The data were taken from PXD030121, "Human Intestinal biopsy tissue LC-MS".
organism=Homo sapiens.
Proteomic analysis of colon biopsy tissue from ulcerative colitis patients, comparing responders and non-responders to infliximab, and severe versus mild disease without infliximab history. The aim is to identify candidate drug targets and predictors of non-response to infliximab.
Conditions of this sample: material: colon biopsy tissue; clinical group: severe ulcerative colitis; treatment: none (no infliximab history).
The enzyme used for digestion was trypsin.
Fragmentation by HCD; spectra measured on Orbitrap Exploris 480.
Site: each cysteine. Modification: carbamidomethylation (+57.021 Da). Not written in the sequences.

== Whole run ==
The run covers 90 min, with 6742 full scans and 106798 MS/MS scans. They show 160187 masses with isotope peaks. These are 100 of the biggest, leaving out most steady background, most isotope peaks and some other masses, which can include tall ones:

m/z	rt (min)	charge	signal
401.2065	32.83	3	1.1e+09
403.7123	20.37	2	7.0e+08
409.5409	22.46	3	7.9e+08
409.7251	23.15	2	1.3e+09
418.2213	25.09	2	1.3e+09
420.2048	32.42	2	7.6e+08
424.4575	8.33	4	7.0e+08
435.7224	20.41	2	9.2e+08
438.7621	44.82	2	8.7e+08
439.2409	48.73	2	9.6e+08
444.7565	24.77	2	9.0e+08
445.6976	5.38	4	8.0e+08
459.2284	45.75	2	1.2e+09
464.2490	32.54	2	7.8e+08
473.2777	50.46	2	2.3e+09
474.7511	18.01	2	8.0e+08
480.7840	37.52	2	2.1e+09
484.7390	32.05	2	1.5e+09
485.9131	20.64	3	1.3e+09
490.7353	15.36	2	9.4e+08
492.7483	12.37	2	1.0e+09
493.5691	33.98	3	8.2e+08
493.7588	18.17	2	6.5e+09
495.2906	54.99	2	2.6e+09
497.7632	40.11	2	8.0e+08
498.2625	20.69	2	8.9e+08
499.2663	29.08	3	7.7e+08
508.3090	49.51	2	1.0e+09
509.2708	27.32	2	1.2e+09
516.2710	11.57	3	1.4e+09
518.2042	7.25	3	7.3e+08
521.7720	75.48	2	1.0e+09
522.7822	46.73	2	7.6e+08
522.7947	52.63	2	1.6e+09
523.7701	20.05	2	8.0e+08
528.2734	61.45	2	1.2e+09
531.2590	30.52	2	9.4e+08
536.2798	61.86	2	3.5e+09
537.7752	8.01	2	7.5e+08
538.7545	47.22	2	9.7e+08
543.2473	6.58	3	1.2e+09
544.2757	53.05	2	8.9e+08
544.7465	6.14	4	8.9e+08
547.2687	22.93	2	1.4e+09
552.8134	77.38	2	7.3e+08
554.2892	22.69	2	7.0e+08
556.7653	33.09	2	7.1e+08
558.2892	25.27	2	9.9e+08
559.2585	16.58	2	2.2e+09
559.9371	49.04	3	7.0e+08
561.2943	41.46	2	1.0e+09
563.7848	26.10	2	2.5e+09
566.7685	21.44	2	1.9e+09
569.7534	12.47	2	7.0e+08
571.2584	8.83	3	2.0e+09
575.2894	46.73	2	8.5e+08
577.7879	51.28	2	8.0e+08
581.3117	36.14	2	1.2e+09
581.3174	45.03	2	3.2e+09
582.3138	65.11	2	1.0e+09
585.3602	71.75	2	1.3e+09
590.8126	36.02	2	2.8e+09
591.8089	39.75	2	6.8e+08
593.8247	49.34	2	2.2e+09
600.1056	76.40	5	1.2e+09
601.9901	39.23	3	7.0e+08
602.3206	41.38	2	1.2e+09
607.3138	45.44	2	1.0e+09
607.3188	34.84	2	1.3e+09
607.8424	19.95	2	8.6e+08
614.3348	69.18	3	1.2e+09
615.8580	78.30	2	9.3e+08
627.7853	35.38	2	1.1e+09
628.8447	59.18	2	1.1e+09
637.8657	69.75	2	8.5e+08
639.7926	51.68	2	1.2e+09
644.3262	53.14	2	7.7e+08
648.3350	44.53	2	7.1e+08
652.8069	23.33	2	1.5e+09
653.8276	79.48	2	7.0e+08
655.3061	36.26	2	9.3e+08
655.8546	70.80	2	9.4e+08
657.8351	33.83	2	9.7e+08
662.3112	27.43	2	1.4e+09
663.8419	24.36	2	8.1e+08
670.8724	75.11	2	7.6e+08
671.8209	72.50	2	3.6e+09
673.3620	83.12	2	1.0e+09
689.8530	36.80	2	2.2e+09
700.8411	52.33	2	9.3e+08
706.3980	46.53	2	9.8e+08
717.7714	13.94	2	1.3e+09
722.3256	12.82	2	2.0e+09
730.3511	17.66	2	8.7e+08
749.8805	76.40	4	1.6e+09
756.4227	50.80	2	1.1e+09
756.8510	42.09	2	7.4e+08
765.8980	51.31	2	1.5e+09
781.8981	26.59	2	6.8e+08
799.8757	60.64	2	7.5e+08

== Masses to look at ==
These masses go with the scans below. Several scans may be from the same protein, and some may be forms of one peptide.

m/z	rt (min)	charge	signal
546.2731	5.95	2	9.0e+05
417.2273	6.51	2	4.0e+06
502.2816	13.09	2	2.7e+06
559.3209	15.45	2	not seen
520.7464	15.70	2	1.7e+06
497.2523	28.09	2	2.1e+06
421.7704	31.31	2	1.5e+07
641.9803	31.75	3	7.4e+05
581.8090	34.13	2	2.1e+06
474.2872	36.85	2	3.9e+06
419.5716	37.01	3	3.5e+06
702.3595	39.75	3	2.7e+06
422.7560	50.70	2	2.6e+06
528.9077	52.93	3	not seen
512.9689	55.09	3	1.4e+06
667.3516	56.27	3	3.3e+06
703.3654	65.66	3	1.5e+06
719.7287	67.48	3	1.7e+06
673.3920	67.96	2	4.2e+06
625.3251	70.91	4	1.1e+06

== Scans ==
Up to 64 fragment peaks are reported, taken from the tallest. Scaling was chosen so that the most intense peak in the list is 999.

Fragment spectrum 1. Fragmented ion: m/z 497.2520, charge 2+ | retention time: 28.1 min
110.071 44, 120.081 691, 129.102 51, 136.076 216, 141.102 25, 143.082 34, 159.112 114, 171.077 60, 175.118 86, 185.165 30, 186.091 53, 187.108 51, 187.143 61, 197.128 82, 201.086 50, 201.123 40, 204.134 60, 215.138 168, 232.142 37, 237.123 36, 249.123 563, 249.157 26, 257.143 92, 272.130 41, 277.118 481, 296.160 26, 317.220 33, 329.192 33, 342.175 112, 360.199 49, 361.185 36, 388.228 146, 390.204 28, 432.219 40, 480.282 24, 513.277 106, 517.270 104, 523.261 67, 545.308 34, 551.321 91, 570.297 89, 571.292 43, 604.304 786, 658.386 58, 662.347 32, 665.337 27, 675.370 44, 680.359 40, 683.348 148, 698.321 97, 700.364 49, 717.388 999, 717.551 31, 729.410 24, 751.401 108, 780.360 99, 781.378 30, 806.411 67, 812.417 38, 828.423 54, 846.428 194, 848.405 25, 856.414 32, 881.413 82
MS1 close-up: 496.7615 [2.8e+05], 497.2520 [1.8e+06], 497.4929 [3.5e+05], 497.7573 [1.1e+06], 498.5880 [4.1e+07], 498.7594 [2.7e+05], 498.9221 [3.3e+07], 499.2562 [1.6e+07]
Interpretation: FEISEVNR 0.99
Fragment annotation: 120.081 [F immonium] | 175.118 [y1] | 201.123 [int(IS)] | 249.123 [a2] | 277.118 [b2] | 388.228 [y3] | 390.204 [b3] | 517.270 [y4] | 604.304 [y5] | 700.364 [y6-17] | 717.388 [y6] | 828.423 [y7-18] | 846.428 [y7]
Probable second peptide in the scan: EIAEAYLGK (2+, m/z 497.27): 204.134 [y2] | 317.220 [y3] | 480.282 [y4] | 551.321 [y5] | 680.359 [y6] | 751.401 [y7]

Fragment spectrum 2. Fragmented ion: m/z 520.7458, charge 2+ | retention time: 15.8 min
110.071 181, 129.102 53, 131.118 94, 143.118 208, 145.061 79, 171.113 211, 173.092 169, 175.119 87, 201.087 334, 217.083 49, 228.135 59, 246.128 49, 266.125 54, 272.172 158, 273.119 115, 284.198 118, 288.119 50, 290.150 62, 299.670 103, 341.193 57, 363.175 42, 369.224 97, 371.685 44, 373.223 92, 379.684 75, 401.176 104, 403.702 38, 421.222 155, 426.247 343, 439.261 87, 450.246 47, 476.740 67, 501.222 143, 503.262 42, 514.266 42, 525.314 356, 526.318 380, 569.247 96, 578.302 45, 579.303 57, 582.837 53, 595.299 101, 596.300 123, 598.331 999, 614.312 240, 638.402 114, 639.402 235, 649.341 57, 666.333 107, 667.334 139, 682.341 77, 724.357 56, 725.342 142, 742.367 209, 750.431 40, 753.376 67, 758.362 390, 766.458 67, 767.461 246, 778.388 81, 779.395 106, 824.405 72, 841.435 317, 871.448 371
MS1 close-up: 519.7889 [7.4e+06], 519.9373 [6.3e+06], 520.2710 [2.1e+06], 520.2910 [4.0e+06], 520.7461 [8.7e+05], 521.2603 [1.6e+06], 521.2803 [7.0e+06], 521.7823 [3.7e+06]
Interpretation: TDAALYACR 0.90
Fragment annotation: 175.119 [y1] | 217.083 [b2] | 288.119 [b3] | 569.247 [y4] | 682.341 [y5] | 753.376 [y6] | 824.405 [y7]
Probable second peptide in the scan: SGQQIVGPPR (2+, m/z 519.79): 145.061 [b2] | 272.172 [y2] | 273.119 [b3] | 369.224 [y3] | 401.176 [b4] | 426.247 [y4] | 514.266 [b5] | 525.314 [y5] | 638.402 [y6] | 766.458 [y7]

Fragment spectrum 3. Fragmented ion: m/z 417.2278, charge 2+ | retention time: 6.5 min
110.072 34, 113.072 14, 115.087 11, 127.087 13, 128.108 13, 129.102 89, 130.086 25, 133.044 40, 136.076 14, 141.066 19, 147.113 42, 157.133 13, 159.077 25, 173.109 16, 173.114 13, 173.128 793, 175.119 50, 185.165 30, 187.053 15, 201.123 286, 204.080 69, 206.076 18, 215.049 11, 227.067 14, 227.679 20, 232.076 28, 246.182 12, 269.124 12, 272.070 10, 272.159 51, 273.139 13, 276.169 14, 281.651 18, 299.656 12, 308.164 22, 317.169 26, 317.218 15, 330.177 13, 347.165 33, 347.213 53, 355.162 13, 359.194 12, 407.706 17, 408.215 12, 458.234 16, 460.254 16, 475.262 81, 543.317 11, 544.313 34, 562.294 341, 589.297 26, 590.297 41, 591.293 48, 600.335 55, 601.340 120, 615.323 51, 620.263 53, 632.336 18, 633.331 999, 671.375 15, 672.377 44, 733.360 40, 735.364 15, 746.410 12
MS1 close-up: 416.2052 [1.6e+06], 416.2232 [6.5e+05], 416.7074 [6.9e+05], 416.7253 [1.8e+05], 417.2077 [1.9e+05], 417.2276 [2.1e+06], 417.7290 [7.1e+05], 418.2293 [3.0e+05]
Interpretation: SLASQATR 0.99
Fragment annotation: 141.066 [int(AS-18)] | 159.077 [int(AS)] | 173.128 [a2] | 175.119 [y1] | 201.123 [b2] | 272.159 [b3] | 273.139 [y5-17^2] | 276.169 [y2] | 281.651 [y5^2] | 308.164 [y6-18^2] | 317.169 [y6^2] | 330.177 [y3-17] | 359.194 [b4] | 458.234 [y4-17] | 475.262 [y4] | 562.294 [y5] | 615.323 [y6-18] | 633.331 [y6] | 746.410 [y7]
Probable second peptide in the scan: CAGPEAVK (2+, m/z 416.20): 147.113 [y1] | 232.076 [b2] | 246.182 [y2] | 317.218 [y3] | 543.317 [y5] | 600.335 [y6] | 671.375 [y7]

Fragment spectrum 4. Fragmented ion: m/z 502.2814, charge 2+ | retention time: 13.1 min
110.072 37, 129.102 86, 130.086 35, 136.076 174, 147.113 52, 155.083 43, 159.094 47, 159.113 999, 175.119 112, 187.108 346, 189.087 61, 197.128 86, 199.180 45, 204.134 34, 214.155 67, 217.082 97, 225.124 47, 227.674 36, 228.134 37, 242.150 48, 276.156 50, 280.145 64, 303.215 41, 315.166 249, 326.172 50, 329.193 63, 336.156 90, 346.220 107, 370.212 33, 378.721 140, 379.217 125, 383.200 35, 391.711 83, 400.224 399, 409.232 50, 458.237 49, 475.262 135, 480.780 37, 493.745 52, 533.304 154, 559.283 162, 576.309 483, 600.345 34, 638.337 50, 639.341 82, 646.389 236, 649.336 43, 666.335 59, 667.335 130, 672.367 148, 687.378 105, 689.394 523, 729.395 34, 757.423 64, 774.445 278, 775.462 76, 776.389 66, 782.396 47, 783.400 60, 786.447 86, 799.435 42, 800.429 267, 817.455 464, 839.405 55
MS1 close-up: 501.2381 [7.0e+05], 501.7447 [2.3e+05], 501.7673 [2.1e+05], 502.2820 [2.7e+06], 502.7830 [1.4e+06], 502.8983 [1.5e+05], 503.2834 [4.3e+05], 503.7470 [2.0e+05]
Interpretation: SVQLTEK[+43.0058]R 0.90
Fragment annotation: 159.113 [a2] | 175.119 [y1] | 187.108 [b2] | 214.155 [int(QL-28)] | 228.134 [int(VQ)] | 242.150 [int(QL)] | 280.145 [y4-17^2] | 315.166 [b3] | 329.193 [y2-17] | 346.220 [y2] | 400.224 [y6-18^2] | 409.232 [y6^2] | 458.237 [y3-17] | 475.262 [y3] | 559.283 [y4-17] | 576.309 [y4] | 672.367 [y5-17] | 689.394 [y5] | 799.435 [y6-18] | 800.429 [y6-17] | 817.455 [y6]

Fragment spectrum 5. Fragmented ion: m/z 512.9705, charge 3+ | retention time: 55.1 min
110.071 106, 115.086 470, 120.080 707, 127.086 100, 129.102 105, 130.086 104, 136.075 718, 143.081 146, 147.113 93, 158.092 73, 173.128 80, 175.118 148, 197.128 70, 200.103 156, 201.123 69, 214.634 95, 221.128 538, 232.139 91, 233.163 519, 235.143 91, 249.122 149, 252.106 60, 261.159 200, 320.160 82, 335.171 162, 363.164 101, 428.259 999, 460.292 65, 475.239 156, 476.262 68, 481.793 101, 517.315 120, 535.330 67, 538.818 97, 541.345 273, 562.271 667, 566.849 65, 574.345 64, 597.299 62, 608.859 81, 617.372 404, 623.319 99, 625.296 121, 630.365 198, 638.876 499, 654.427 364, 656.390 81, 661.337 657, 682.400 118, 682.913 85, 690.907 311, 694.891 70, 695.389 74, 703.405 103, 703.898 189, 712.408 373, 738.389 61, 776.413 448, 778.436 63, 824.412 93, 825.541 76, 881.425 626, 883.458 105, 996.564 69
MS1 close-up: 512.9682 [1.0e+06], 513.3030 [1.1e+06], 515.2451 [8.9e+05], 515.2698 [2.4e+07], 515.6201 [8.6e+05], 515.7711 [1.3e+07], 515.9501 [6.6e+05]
Interpretation: IFTVNHK[+43.0058]LLPVGR 0.65 / [+43.0058]-IFTVNHKLLPVGR 0.05
Fragment annotation (first sequence): 110.071 [H immonium] | 120.080 [F immonium] | 158.092 [y1-17] | 175.118 [y1] | 214.634 [y4^2] | 232.139 [y2] | 233.163 [a2] | 261.159 [b2] | 428.259 [y4] | 481.793 [y8^2] | 535.330 [int(HK[+43.0058]LL)] | 538.818 [y9^2] | 541.345 [y5] | 630.365 [y11-17^2] | 638.876 [y11^2] | 654.427 [y6] | 703.405 [y12-18^2] | 703.898 [y12-17^2] | 712.408 [y12^2] | 996.564 [b8]

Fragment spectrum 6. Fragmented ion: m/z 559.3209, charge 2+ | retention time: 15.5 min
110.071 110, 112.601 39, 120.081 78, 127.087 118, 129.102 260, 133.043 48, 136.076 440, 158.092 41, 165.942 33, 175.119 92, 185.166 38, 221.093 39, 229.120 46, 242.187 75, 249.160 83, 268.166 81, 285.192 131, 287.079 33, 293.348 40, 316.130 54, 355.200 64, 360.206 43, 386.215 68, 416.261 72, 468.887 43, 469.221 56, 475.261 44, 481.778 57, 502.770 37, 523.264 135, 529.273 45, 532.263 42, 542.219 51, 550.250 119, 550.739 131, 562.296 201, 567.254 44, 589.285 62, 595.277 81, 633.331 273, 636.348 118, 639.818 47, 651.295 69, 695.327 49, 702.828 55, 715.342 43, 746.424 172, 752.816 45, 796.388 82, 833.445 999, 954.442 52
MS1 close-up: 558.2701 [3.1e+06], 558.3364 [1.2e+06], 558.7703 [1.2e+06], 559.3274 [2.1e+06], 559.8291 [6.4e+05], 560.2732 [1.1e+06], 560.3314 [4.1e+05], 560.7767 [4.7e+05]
Against scan 3, the neutral mass is about 284.19 Da heavier. Recurring here: scan 3's y1, y4, y5, y6 and y7.
Interpretation: IK[+43.0058]SLASQATR 0.85
Fragment annotation: 158.092 [y1-17] | 175.119 [y1] | 268.166 [b2-17] | 285.192 [b2] | 355.200 [b3-17] | 386.215 [b7^2] | 475.261 [y4] | 502.770 [y9^2] | 562.296 [y5] | 633.331 [y6] | 746.424 [y7] | 833.445 [y8]

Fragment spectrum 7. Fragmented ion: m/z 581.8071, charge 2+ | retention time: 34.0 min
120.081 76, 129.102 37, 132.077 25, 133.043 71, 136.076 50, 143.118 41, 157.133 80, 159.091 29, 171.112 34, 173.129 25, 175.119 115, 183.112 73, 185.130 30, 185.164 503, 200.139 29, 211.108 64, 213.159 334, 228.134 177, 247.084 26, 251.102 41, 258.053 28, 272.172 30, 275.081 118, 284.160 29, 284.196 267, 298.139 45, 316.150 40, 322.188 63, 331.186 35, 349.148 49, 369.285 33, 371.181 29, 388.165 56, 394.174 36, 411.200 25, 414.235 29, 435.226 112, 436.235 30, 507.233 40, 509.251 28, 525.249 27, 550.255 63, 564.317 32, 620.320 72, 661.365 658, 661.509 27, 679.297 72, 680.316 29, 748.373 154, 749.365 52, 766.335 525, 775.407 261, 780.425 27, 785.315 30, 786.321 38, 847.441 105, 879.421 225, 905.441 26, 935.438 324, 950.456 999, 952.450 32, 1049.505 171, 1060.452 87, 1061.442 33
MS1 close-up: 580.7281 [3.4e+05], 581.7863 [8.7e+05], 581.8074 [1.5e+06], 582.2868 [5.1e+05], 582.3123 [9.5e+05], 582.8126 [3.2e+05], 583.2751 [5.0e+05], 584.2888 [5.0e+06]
Interpretation: IVAISEDYPR 0.99
Fragment annotation: 136.076 [Y immonium] | 143.118 [int(VA-28)] | 171.112 [int(VA)] | 175.119 [y1] | 185.164 [a2] | 213.159 [b2] | 272.172 [y2] | 284.196 [b3] | 550.255 [y4] | 679.297 [y5] | 766.335 [y6] | 879.421 [y7] | 950.456 [y8]

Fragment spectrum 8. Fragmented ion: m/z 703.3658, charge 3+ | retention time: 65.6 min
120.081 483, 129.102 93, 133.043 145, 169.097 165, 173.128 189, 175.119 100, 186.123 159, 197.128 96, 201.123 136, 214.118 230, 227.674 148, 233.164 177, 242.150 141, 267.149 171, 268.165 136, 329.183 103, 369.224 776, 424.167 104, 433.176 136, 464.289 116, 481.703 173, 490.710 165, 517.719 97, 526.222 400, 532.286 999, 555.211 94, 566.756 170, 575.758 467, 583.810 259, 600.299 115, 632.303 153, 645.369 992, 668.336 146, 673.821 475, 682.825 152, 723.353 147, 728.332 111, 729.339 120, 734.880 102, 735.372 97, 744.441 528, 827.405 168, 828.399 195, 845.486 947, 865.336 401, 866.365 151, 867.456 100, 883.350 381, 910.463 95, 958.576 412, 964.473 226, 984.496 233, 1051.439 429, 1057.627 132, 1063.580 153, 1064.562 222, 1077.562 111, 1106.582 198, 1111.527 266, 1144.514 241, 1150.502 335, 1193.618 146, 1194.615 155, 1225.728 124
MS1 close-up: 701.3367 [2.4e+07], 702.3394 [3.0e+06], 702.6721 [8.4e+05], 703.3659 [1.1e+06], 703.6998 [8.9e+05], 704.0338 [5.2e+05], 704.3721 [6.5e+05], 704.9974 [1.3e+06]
Interpretation: DGHSASGPSSPAVLTVLYPPR 0.99
Fragment annotation: 169.097 [int(PA)] | 173.128 [int(TV-28)] | 175.119 [y1] | 201.123 [int(TV)] | 268.165 [int(PAV)] | 369.224 [y3] | 433.176 [b10-18^2] | 481.703 [b11-18^2] | 490.710 [b11^2] | 526.222 [b12^2] | 532.286 [y4] | 555.211 [b6] | 566.756 [b13-18^2] | 575.758 [b13^2] | 632.303 [b14^2] | 645.369 [y5] | 673.821 [b15-18^2] | 682.825 [b15^2] | 723.353 [b16-18^2] | 744.441 [y6] | 845.486 [y7] | 865.336 [b10-18] | 883.350 [b10] | 958.576 [y8] | 1051.439 [b12] | 1057.627 [y9] | 1150.502 [b13] | 1225.728 [y11]

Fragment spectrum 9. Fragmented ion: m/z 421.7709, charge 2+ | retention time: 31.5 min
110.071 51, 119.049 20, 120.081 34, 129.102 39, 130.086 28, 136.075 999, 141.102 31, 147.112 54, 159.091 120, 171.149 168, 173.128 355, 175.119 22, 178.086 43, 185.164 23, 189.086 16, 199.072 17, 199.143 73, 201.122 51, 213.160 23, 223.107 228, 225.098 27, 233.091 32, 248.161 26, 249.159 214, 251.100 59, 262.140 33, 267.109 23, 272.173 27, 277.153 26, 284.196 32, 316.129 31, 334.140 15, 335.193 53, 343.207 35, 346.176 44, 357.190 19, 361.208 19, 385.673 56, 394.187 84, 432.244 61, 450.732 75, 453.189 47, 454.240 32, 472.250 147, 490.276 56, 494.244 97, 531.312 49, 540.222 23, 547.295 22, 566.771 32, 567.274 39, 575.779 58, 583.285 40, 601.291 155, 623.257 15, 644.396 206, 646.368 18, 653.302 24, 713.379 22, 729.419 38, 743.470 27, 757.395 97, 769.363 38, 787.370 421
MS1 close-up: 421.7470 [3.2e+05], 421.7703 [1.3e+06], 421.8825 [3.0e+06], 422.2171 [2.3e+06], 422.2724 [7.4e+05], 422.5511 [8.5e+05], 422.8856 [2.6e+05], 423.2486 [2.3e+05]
Interpretation: VVLVAVDK 0.90
Fragment annotation: 129.102 [y1-18] | 130.086 [y1-17] | 147.112 [y1] | 171.149 [a2] | 199.143 [b2] | 262.140 [y2] | 361.208 [y3] | 432.244 [y4] | 531.312 [y5] | 644.396 [y6] | 743.470 [y7]
Probable second peptide in the scan: IYSLWEHSTK (3+, m/z 421.88): 248.161 [y2] | 277.153 [b2] | 335.193 [y3] | 472.250 [y4] | 601.291 [y5] | 787.370 [y6]

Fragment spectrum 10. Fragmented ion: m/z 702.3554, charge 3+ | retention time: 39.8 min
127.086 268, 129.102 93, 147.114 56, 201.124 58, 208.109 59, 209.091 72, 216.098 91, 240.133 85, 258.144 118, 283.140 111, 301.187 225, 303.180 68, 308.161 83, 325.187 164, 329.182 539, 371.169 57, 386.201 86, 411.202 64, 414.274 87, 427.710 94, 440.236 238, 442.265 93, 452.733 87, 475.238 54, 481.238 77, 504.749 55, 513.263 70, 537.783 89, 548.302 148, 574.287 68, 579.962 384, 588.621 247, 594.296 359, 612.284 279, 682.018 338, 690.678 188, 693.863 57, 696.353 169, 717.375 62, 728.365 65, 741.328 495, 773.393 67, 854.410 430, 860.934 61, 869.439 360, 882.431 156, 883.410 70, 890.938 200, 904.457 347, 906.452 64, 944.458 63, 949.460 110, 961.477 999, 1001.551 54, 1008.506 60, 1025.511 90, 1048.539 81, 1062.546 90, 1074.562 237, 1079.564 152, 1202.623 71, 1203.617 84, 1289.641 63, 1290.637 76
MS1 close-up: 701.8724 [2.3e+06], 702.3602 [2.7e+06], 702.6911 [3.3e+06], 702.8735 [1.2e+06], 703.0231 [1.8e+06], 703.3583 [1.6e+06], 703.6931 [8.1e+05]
Interpretation: QPVPGQQMTLK[+43.0058]IEGDHGAR 0.40
Fragment annotation: 208.109 [b2-18] | 209.091 [b2-17] | 283.140 [int(PGQ)] | 303.180 [y3] | 308.161 [b3-17] | 325.187 [b3] | 371.169 [y7^2] | 411.202 [int(PGQQ)] | 427.710 [y8^2] | 440.236 [y4] | 504.749 [y9-17^2] | 513.263 [y9^2] | 594.296 [y16^3] | 612.284 [y6] | 696.353 [p-18^3] | 717.375 [b7-18] | 741.328 [y7] | 854.410 [y8] | 882.431 [y16-17^2] | 890.938 [y16^2] | 949.460 [b9-18] | 1025.511 [y9] | 1062.546 [b10-18]

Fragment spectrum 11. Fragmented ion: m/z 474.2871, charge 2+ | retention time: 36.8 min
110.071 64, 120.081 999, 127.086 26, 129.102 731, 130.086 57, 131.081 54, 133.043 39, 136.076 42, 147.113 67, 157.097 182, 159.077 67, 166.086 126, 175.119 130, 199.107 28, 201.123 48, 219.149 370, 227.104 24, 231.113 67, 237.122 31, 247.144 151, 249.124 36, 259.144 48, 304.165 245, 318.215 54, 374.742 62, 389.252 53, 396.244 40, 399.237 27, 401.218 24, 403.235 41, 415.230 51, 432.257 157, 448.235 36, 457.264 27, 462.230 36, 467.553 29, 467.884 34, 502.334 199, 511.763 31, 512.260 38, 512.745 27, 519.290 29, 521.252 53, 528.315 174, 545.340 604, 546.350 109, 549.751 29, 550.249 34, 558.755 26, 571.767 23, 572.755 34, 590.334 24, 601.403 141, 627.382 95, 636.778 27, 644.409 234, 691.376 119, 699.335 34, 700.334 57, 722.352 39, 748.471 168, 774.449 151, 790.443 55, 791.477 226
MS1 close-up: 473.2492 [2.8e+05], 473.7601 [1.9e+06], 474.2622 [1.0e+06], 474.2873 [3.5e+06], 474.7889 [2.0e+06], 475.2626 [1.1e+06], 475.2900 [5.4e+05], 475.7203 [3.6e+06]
Interpretation: GVFVLNK[+43.0058]K 0.90
Fragment annotation: 120.081 [F immonium] | 129.102 [a2] | 130.086 [y1-17] | 147.113 [y1] | 157.097 [b2] | 219.149 [int(VF-28)] | 247.144 [int(VF)] | 304.165 [b3] | 318.215 [y2] | 396.244 [y6^2] | 399.237 [int(LNK[+43.0058])] | 403.235 [b4] | 415.230 [y3-17] | 432.257 [y3] | 528.315 [y4-17] | 545.340 [y4] | 627.382 [y5-17] | 644.409 [y5] | 774.449 [y6-17] | 791.477 [y6]

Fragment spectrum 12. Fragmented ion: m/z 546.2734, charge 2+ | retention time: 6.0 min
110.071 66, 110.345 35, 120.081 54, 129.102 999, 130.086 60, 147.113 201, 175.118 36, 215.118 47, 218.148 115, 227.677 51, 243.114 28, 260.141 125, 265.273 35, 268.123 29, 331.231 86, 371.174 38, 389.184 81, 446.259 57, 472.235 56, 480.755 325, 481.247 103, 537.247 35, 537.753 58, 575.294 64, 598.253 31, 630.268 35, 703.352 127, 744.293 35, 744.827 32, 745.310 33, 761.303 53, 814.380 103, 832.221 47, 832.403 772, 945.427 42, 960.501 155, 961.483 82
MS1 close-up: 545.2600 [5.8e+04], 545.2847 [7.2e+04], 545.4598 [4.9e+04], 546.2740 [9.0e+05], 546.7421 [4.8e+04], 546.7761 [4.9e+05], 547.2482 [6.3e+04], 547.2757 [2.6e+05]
Interpretation: MKEQEDLAK 0.99
Fragment annotation: 129.102 [y1-18] | 130.086 [y1-17] | 147.113 [y1] | 215.118 [y4-17^2] | 218.148 [y2] | 243.114 [b2-17] | 260.141 [b2] | 331.231 [y3] | 371.174 [b3-18] | 389.184 [b3] | 446.259 [y4] | 472.235 [y8-17^2] | 480.755 [y8^2] | 537.753 [p-17^2] | 575.294 [y5] | 703.352 [y6] | 744.293 [b6-17] | 761.303 [b6] | 814.380 [y7-18] | 832.403 [y7] | 945.427 [b8] | 960.501 [y8]

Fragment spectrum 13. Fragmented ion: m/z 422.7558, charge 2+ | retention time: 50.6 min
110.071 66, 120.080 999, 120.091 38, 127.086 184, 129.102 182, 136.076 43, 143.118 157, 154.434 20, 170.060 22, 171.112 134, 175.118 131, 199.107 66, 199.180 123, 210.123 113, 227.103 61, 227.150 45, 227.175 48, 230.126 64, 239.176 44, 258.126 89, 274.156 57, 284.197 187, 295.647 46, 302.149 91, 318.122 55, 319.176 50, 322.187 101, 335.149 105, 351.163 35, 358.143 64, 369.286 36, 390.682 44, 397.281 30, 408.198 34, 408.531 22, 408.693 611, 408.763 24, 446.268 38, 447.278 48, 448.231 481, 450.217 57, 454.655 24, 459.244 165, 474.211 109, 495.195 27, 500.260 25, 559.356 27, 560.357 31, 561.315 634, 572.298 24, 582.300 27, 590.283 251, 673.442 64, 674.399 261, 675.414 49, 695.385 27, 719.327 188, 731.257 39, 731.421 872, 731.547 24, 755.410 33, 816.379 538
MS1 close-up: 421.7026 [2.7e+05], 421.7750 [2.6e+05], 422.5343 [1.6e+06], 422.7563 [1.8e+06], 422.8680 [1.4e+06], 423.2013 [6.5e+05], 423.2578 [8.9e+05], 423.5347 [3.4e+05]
Interpretation: LGLLLCR 0.99
Fragment annotation: 143.118 [a2] | 171.112 [b2] | 175.118 [y1] | 284.197 [b3] | 318.122 [y2-17] | 335.149 [y2] | 369.286 [a4] | 397.281 [b4] | 448.231 [y3] | 561.315 [y4] | 674.399 [y5] | 731.421 [y6]

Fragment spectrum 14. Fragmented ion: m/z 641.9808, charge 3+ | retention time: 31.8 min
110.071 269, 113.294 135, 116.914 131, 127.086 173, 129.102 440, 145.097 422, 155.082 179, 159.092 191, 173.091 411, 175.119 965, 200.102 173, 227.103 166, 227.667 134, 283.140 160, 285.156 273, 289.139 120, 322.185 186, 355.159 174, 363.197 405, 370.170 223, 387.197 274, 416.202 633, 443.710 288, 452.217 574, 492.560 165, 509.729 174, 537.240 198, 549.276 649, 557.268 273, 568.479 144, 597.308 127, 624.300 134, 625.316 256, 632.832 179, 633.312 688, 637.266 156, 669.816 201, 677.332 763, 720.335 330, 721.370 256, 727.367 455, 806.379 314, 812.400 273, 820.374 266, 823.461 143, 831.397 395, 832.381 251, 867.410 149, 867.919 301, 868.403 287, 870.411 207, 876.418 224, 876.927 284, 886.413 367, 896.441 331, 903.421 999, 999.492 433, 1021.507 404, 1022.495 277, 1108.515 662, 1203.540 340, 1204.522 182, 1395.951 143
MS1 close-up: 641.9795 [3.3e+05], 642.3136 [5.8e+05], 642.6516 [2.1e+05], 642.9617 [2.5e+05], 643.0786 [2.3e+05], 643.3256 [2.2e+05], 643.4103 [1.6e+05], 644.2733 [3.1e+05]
Interpretation: ATQAIHVGQDPEQWTSR 0.99
Fragment annotation: 110.071 [H immonium] | 145.097 [a2] | 155.082 [b2-18] | 159.092 [W immonium] | 173.091 [b2] | 175.119 [y1] | 200.102 [int(QA)] | 227.103 [int(PE)] | 283.140 [b3-18] | 285.156 [int(VGQ)] | 322.185 [int(AIH)] | 355.159 [b4-17] | 363.197 [y3] | 443.710 [y7-17^2] | 452.217 [y7^2] | 509.729 [y8^2] | 549.276 [y4] | 624.300 [b12^2] | 677.332 [y5] | 720.335 [y12^2] | 806.379 [y6] | 812.400 [y14^2] | 867.410 [y15-18^2] | 867.919 [y15-17^2] | 876.418 [y15^2] | 886.413 [y7-17] | 903.421 [y7] | 1021.507 [b10] | 1203.540 [y10]

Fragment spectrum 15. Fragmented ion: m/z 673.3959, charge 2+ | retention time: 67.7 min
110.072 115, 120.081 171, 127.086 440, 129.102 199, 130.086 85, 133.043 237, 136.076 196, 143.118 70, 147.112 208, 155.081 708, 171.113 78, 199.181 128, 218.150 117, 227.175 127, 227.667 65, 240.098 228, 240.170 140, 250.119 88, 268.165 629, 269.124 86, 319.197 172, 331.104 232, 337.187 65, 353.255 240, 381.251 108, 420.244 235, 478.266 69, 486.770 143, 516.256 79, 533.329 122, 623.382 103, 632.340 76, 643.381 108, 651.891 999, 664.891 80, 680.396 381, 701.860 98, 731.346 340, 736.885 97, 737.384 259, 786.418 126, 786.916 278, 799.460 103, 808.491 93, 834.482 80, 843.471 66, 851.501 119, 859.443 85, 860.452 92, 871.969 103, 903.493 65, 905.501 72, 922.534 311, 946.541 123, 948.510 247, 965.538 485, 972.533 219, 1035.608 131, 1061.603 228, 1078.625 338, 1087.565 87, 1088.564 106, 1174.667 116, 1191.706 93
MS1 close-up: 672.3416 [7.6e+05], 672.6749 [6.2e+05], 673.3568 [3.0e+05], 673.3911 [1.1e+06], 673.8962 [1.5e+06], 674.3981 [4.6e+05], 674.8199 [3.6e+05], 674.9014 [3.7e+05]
Interpretation: GPLLNK[+43.0058]FLTTAK 0.90
Fragment annotation: 120.081 [F immonium] | 127.086 [a2] | 129.102 [y1-18] | 130.086 [y1-17] | 147.112 [y1] | 155.081 [b2] | 199.181 [int(LL-28)] | 218.150 [y2] | 227.175 [int(LL)] | 240.170 [a3] | 268.165 [b3] | 319.197 [y3] | 353.255 [a4] | 381.251 [b4] | 420.244 [y4] | 478.266 [b5-17] | 533.329 [y5] | 680.396 [y6] | 851.501 [y7] | 948.510 [y8-17] | 965.538 [y8] | 1061.603 [y9-17] | 1078.625 [y9] | 1191.706 [y10]

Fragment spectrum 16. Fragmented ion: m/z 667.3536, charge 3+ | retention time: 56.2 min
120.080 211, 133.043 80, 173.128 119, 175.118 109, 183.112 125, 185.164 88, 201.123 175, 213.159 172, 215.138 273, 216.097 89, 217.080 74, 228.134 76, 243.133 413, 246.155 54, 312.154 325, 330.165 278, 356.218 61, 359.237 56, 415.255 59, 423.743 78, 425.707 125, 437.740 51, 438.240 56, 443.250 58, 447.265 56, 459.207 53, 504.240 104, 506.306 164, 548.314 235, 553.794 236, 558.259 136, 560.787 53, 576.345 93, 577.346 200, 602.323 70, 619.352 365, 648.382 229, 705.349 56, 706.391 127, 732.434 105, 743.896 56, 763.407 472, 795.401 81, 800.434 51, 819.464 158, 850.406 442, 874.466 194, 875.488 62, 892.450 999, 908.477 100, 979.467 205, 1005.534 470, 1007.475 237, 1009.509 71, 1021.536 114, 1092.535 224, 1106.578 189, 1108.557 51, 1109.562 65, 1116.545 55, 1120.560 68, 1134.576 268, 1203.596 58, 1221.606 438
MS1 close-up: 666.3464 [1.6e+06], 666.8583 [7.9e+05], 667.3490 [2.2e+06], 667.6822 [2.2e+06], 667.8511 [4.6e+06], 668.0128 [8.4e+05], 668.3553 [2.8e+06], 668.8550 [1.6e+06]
Interpretation: VELLHNPAFCSLATTK[+43.0058]R 0.90
Fragment annotation: 120.080 [F immonium] | 133.043 [C(cam) immonium] | 175.118 [y1] | 201.123 [a2] | 437.740 [b8^2] | 438.240 [b8^2+i] | 447.265 [y3] | 548.314 [y4] | 602.323 [y5-17] | 619.352 [y5] | 706.391 [b6] | 732.434 [y6] | 819.464 [y7] | 874.466 [b8] | 1021.536 [b9] | 1108.557 [y9-18] | 1109.562 [y9-18+i]

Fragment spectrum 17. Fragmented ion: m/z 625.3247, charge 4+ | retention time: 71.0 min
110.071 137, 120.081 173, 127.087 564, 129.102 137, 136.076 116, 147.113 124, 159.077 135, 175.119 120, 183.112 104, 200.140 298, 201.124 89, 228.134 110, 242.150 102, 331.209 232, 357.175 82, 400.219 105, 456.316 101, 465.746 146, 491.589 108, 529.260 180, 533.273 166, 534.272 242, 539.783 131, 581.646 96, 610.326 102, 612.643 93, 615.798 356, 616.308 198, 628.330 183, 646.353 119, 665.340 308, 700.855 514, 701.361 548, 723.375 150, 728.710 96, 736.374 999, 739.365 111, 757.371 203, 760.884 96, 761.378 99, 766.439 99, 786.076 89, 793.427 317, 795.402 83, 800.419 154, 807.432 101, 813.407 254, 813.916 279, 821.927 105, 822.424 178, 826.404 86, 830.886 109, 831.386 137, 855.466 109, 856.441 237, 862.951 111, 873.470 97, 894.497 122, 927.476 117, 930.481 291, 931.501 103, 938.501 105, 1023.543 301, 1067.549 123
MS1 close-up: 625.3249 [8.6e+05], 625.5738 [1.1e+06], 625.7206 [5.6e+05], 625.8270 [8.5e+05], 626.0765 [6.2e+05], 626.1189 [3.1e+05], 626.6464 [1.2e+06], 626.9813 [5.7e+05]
Interpretation: TGLQEVEVK[+43.0058]AAVYHHFISDGVR 0.90
Fragment annotation: 110.071 [H immonium] | 120.081 [F immonium] | 136.076 [Y immonium] | 159.077 [b2] | 175.119 [y1] | 183.112 [int(IS-18)] | 201.124 [int(IS)] | 242.150 [int(LQ)] | 331.209 [y3] | 357.175 [int(QEV)] | 400.219 [b4] | 465.746 [y8^2] | 529.260 [b5] | 533.273 [y5] | 534.272 [y9^2] | 610.326 [b6-18] | 615.798 [y10^2] | 628.330 [b6] | 646.353 [y6] | 665.340 [y11^2] | 700.855 [y12^2] | 701.361 [y12^2+i] | 723.375 [b19^3] | 736.374 [y13^2] | 739.365 [b7-18] | 757.371 [b7] | 793.427 [y7] | 813.407 [y14-17^2] | 813.916 [y14-17^2+i] | 821.927 [y14^2] | 822.424 [y14^2+i] | 856.441 [b8] | 862.951 [y15-17^2] | 927.476 [y16-17^2] | 930.481 [y8] | 1067.549 [y9]

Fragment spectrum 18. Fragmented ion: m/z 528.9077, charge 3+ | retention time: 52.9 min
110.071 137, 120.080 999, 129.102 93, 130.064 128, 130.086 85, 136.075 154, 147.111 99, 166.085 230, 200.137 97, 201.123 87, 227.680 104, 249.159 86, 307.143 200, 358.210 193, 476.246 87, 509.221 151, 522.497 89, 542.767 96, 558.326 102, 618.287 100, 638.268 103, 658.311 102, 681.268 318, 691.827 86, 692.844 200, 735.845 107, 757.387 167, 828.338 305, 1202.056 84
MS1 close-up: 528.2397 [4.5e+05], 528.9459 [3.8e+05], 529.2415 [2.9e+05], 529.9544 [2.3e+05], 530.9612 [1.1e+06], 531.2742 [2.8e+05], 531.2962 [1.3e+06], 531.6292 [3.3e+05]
Interpretation: LKDDWVFGDAMCK 0.99
Fragment annotation: 120.080 [F immonium] | 129.102 [y1-18] | 130.086 [y1-17] | 147.111 [y1] | 307.143 [y2] | 509.221 [y4] | 681.268 [y6] | 757.387 [b6] | 828.338 [y7]

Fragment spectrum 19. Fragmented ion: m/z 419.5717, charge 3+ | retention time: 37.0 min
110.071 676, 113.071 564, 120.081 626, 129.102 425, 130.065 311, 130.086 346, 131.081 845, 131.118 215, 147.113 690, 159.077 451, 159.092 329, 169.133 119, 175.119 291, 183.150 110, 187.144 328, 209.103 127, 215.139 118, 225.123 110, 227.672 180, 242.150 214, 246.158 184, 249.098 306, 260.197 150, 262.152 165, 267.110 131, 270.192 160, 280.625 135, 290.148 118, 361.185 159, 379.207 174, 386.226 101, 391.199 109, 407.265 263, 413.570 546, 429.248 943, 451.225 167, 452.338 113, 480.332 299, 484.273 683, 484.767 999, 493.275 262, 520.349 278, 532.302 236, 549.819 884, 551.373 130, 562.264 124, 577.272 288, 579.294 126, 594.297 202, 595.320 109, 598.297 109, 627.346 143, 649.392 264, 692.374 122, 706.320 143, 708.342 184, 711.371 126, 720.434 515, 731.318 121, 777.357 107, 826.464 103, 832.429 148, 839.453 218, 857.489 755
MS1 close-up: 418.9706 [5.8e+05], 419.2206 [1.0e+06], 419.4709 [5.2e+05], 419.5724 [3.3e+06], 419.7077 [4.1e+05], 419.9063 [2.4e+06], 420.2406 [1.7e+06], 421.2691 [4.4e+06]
Interpretation: GTLQHAEIFLK 0.99
Fragment annotation: 110.071 [H immonium] | 120.081 [F immonium] | 129.102 [y1-18] | 130.086 [y1-17] | 131.081 [a2] | 147.113 [y1] | 159.077 [b2] | 187.144 [int(TL-28)] | 209.103 [int(HA)] | 215.139 [int(TL)] | 242.150 [int(LQ)] | 260.197 [y2] | 379.207 [int(LQH)] | 407.265 [y3] | 413.570 [p-18^3] | 429.248 [y7^2] | 484.273 [y8-18^2] | 484.767 [y8-17^2] | 493.275 [y8^2] | 520.349 [y4] | 549.819 [y9^2] | 649.392 [y5] | 720.434 [y6] | 832.429 [b8-18] | 857.489 [y7]

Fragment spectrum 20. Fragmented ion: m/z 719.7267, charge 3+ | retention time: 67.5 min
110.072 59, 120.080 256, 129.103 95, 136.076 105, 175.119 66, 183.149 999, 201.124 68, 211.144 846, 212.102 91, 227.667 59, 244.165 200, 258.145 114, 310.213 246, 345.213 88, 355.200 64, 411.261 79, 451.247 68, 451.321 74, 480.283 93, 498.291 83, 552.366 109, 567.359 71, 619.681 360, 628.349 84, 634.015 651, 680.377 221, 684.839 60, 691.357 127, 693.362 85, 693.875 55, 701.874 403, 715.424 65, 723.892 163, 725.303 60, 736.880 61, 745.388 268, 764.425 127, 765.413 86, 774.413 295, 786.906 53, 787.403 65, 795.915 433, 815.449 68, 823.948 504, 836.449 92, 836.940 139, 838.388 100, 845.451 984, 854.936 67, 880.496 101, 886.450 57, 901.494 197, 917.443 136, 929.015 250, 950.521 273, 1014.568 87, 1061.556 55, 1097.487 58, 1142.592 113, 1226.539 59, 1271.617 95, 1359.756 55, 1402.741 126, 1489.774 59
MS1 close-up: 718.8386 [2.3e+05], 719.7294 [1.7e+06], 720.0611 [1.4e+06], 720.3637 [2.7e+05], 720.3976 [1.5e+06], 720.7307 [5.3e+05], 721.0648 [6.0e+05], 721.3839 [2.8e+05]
Interpretation: SGIPIVTSPYQIHFTK[+43.0058]TPK 0.90
Fragment annotation: 110.072 [H immonium] | 120.080 [F immonium] | 129.103 [y1-18] | 136.076 [Y immonium] | 244.165 [y2] | 258.145 [b3] | 310.213 [int(PIV)] | 345.213 [y3] | 355.200 [b4] | 411.261 [int(PIVT)] | 451.247 [y7^2] | 498.291 [int(PIVTS)] | 567.359 [b6] | 634.015 [y16^3] | 693.362 [y11-17^2] | 701.874 [y11^2] | 736.880 [y12-17^2] | 745.388 [y12^2] | 764.425 [y6] | 786.906 [y13-18^2] | 787.403 [y13-17^2] | 795.915 [y13^2] | 836.449 [y14-18^2] | 836.940 [y14-17^2] | 845.451 [y14^2] | 901.494 [y7] | 950.521 [y16^2] | 1014.568 [y8] | 1402.741 [y11] | 1489.774 [y12]

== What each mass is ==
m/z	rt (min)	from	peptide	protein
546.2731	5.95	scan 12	MKEQEDLAK	ARFGAP3
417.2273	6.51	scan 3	SLASQATR	ARFGAP3
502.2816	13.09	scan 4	SVQLTEK[+43.0058]R	C3
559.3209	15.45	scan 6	IK[+43.0058]SLASQATR	ARFGAP3
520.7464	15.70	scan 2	TDAALYACR	SIGLEC1
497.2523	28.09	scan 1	FEISEVNR	SIGLEC1
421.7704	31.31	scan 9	VVLVAVDK	C3
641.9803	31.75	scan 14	ATQAIHVGQDPEQWTSR	CTH
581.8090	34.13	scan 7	IVAISEDYPR	DSG2
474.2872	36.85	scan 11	GVFVLNK[+43.0058]K	C3
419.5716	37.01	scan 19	GTLQHAEIFLK	CTH
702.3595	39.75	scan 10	QPVPGQQMTLK[+43.0058]IEGDHGAR (only a guess)	C3, if the peptide is right
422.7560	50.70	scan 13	LGLLLCR	SIGLEC1
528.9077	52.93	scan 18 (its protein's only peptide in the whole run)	LKDDWVFGDAMCK	CCR1 (rests on one peptide)
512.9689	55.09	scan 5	IFTVNHK[+43.0058]LLPVGR (uncertain)	C3, if the peptide is right
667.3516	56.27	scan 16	VELLHNPAFCSLATTK[+43.0058]R	C3
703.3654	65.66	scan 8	DGHSASGPSSPAVLTVLYPPR	SIGLEC1
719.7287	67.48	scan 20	SGIPIVTSPYQIHFTK[+43.0058]TPK	C3
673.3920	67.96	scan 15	GPLLNK[+43.0058]FLTTAK	C3
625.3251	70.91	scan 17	TGLQEVEVK[+43.0058]AAVYHHFISDGVR	C3

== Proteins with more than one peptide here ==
- Scans 1, 2, 8 and 13: 4 peptides of Sialoadhesin (SIGLEC1, Q9BZZ2). These scans cover residues 117-124, 579-599, 767-775 and 1000-1006 of its 1709 residues.
- Scans 3, 6 and 12: 3 peptides of ADP-ribosylation factor GTPase-activating protein 3 (ARFGAP3, Q9NP61). These scans cover residues 117-126 and 255-263 of its 516 residues.
- Scans 4, 9, 11, 15, 16, 17 and 20: 7 peptides of Complement C3 (C3, P01024). These scans cover residues 344-362, 593-608, 672-679, 864-880, 905-926 and 1204-1215 of its 1663 residues. Scans 5 and 10 may belong here too.
- Scans 14 and 19: 2 peptides of Cystathionine gamma-lyase (CTH, P32929). These scans cover residues 19-35 and 320-330 of its 405 residues.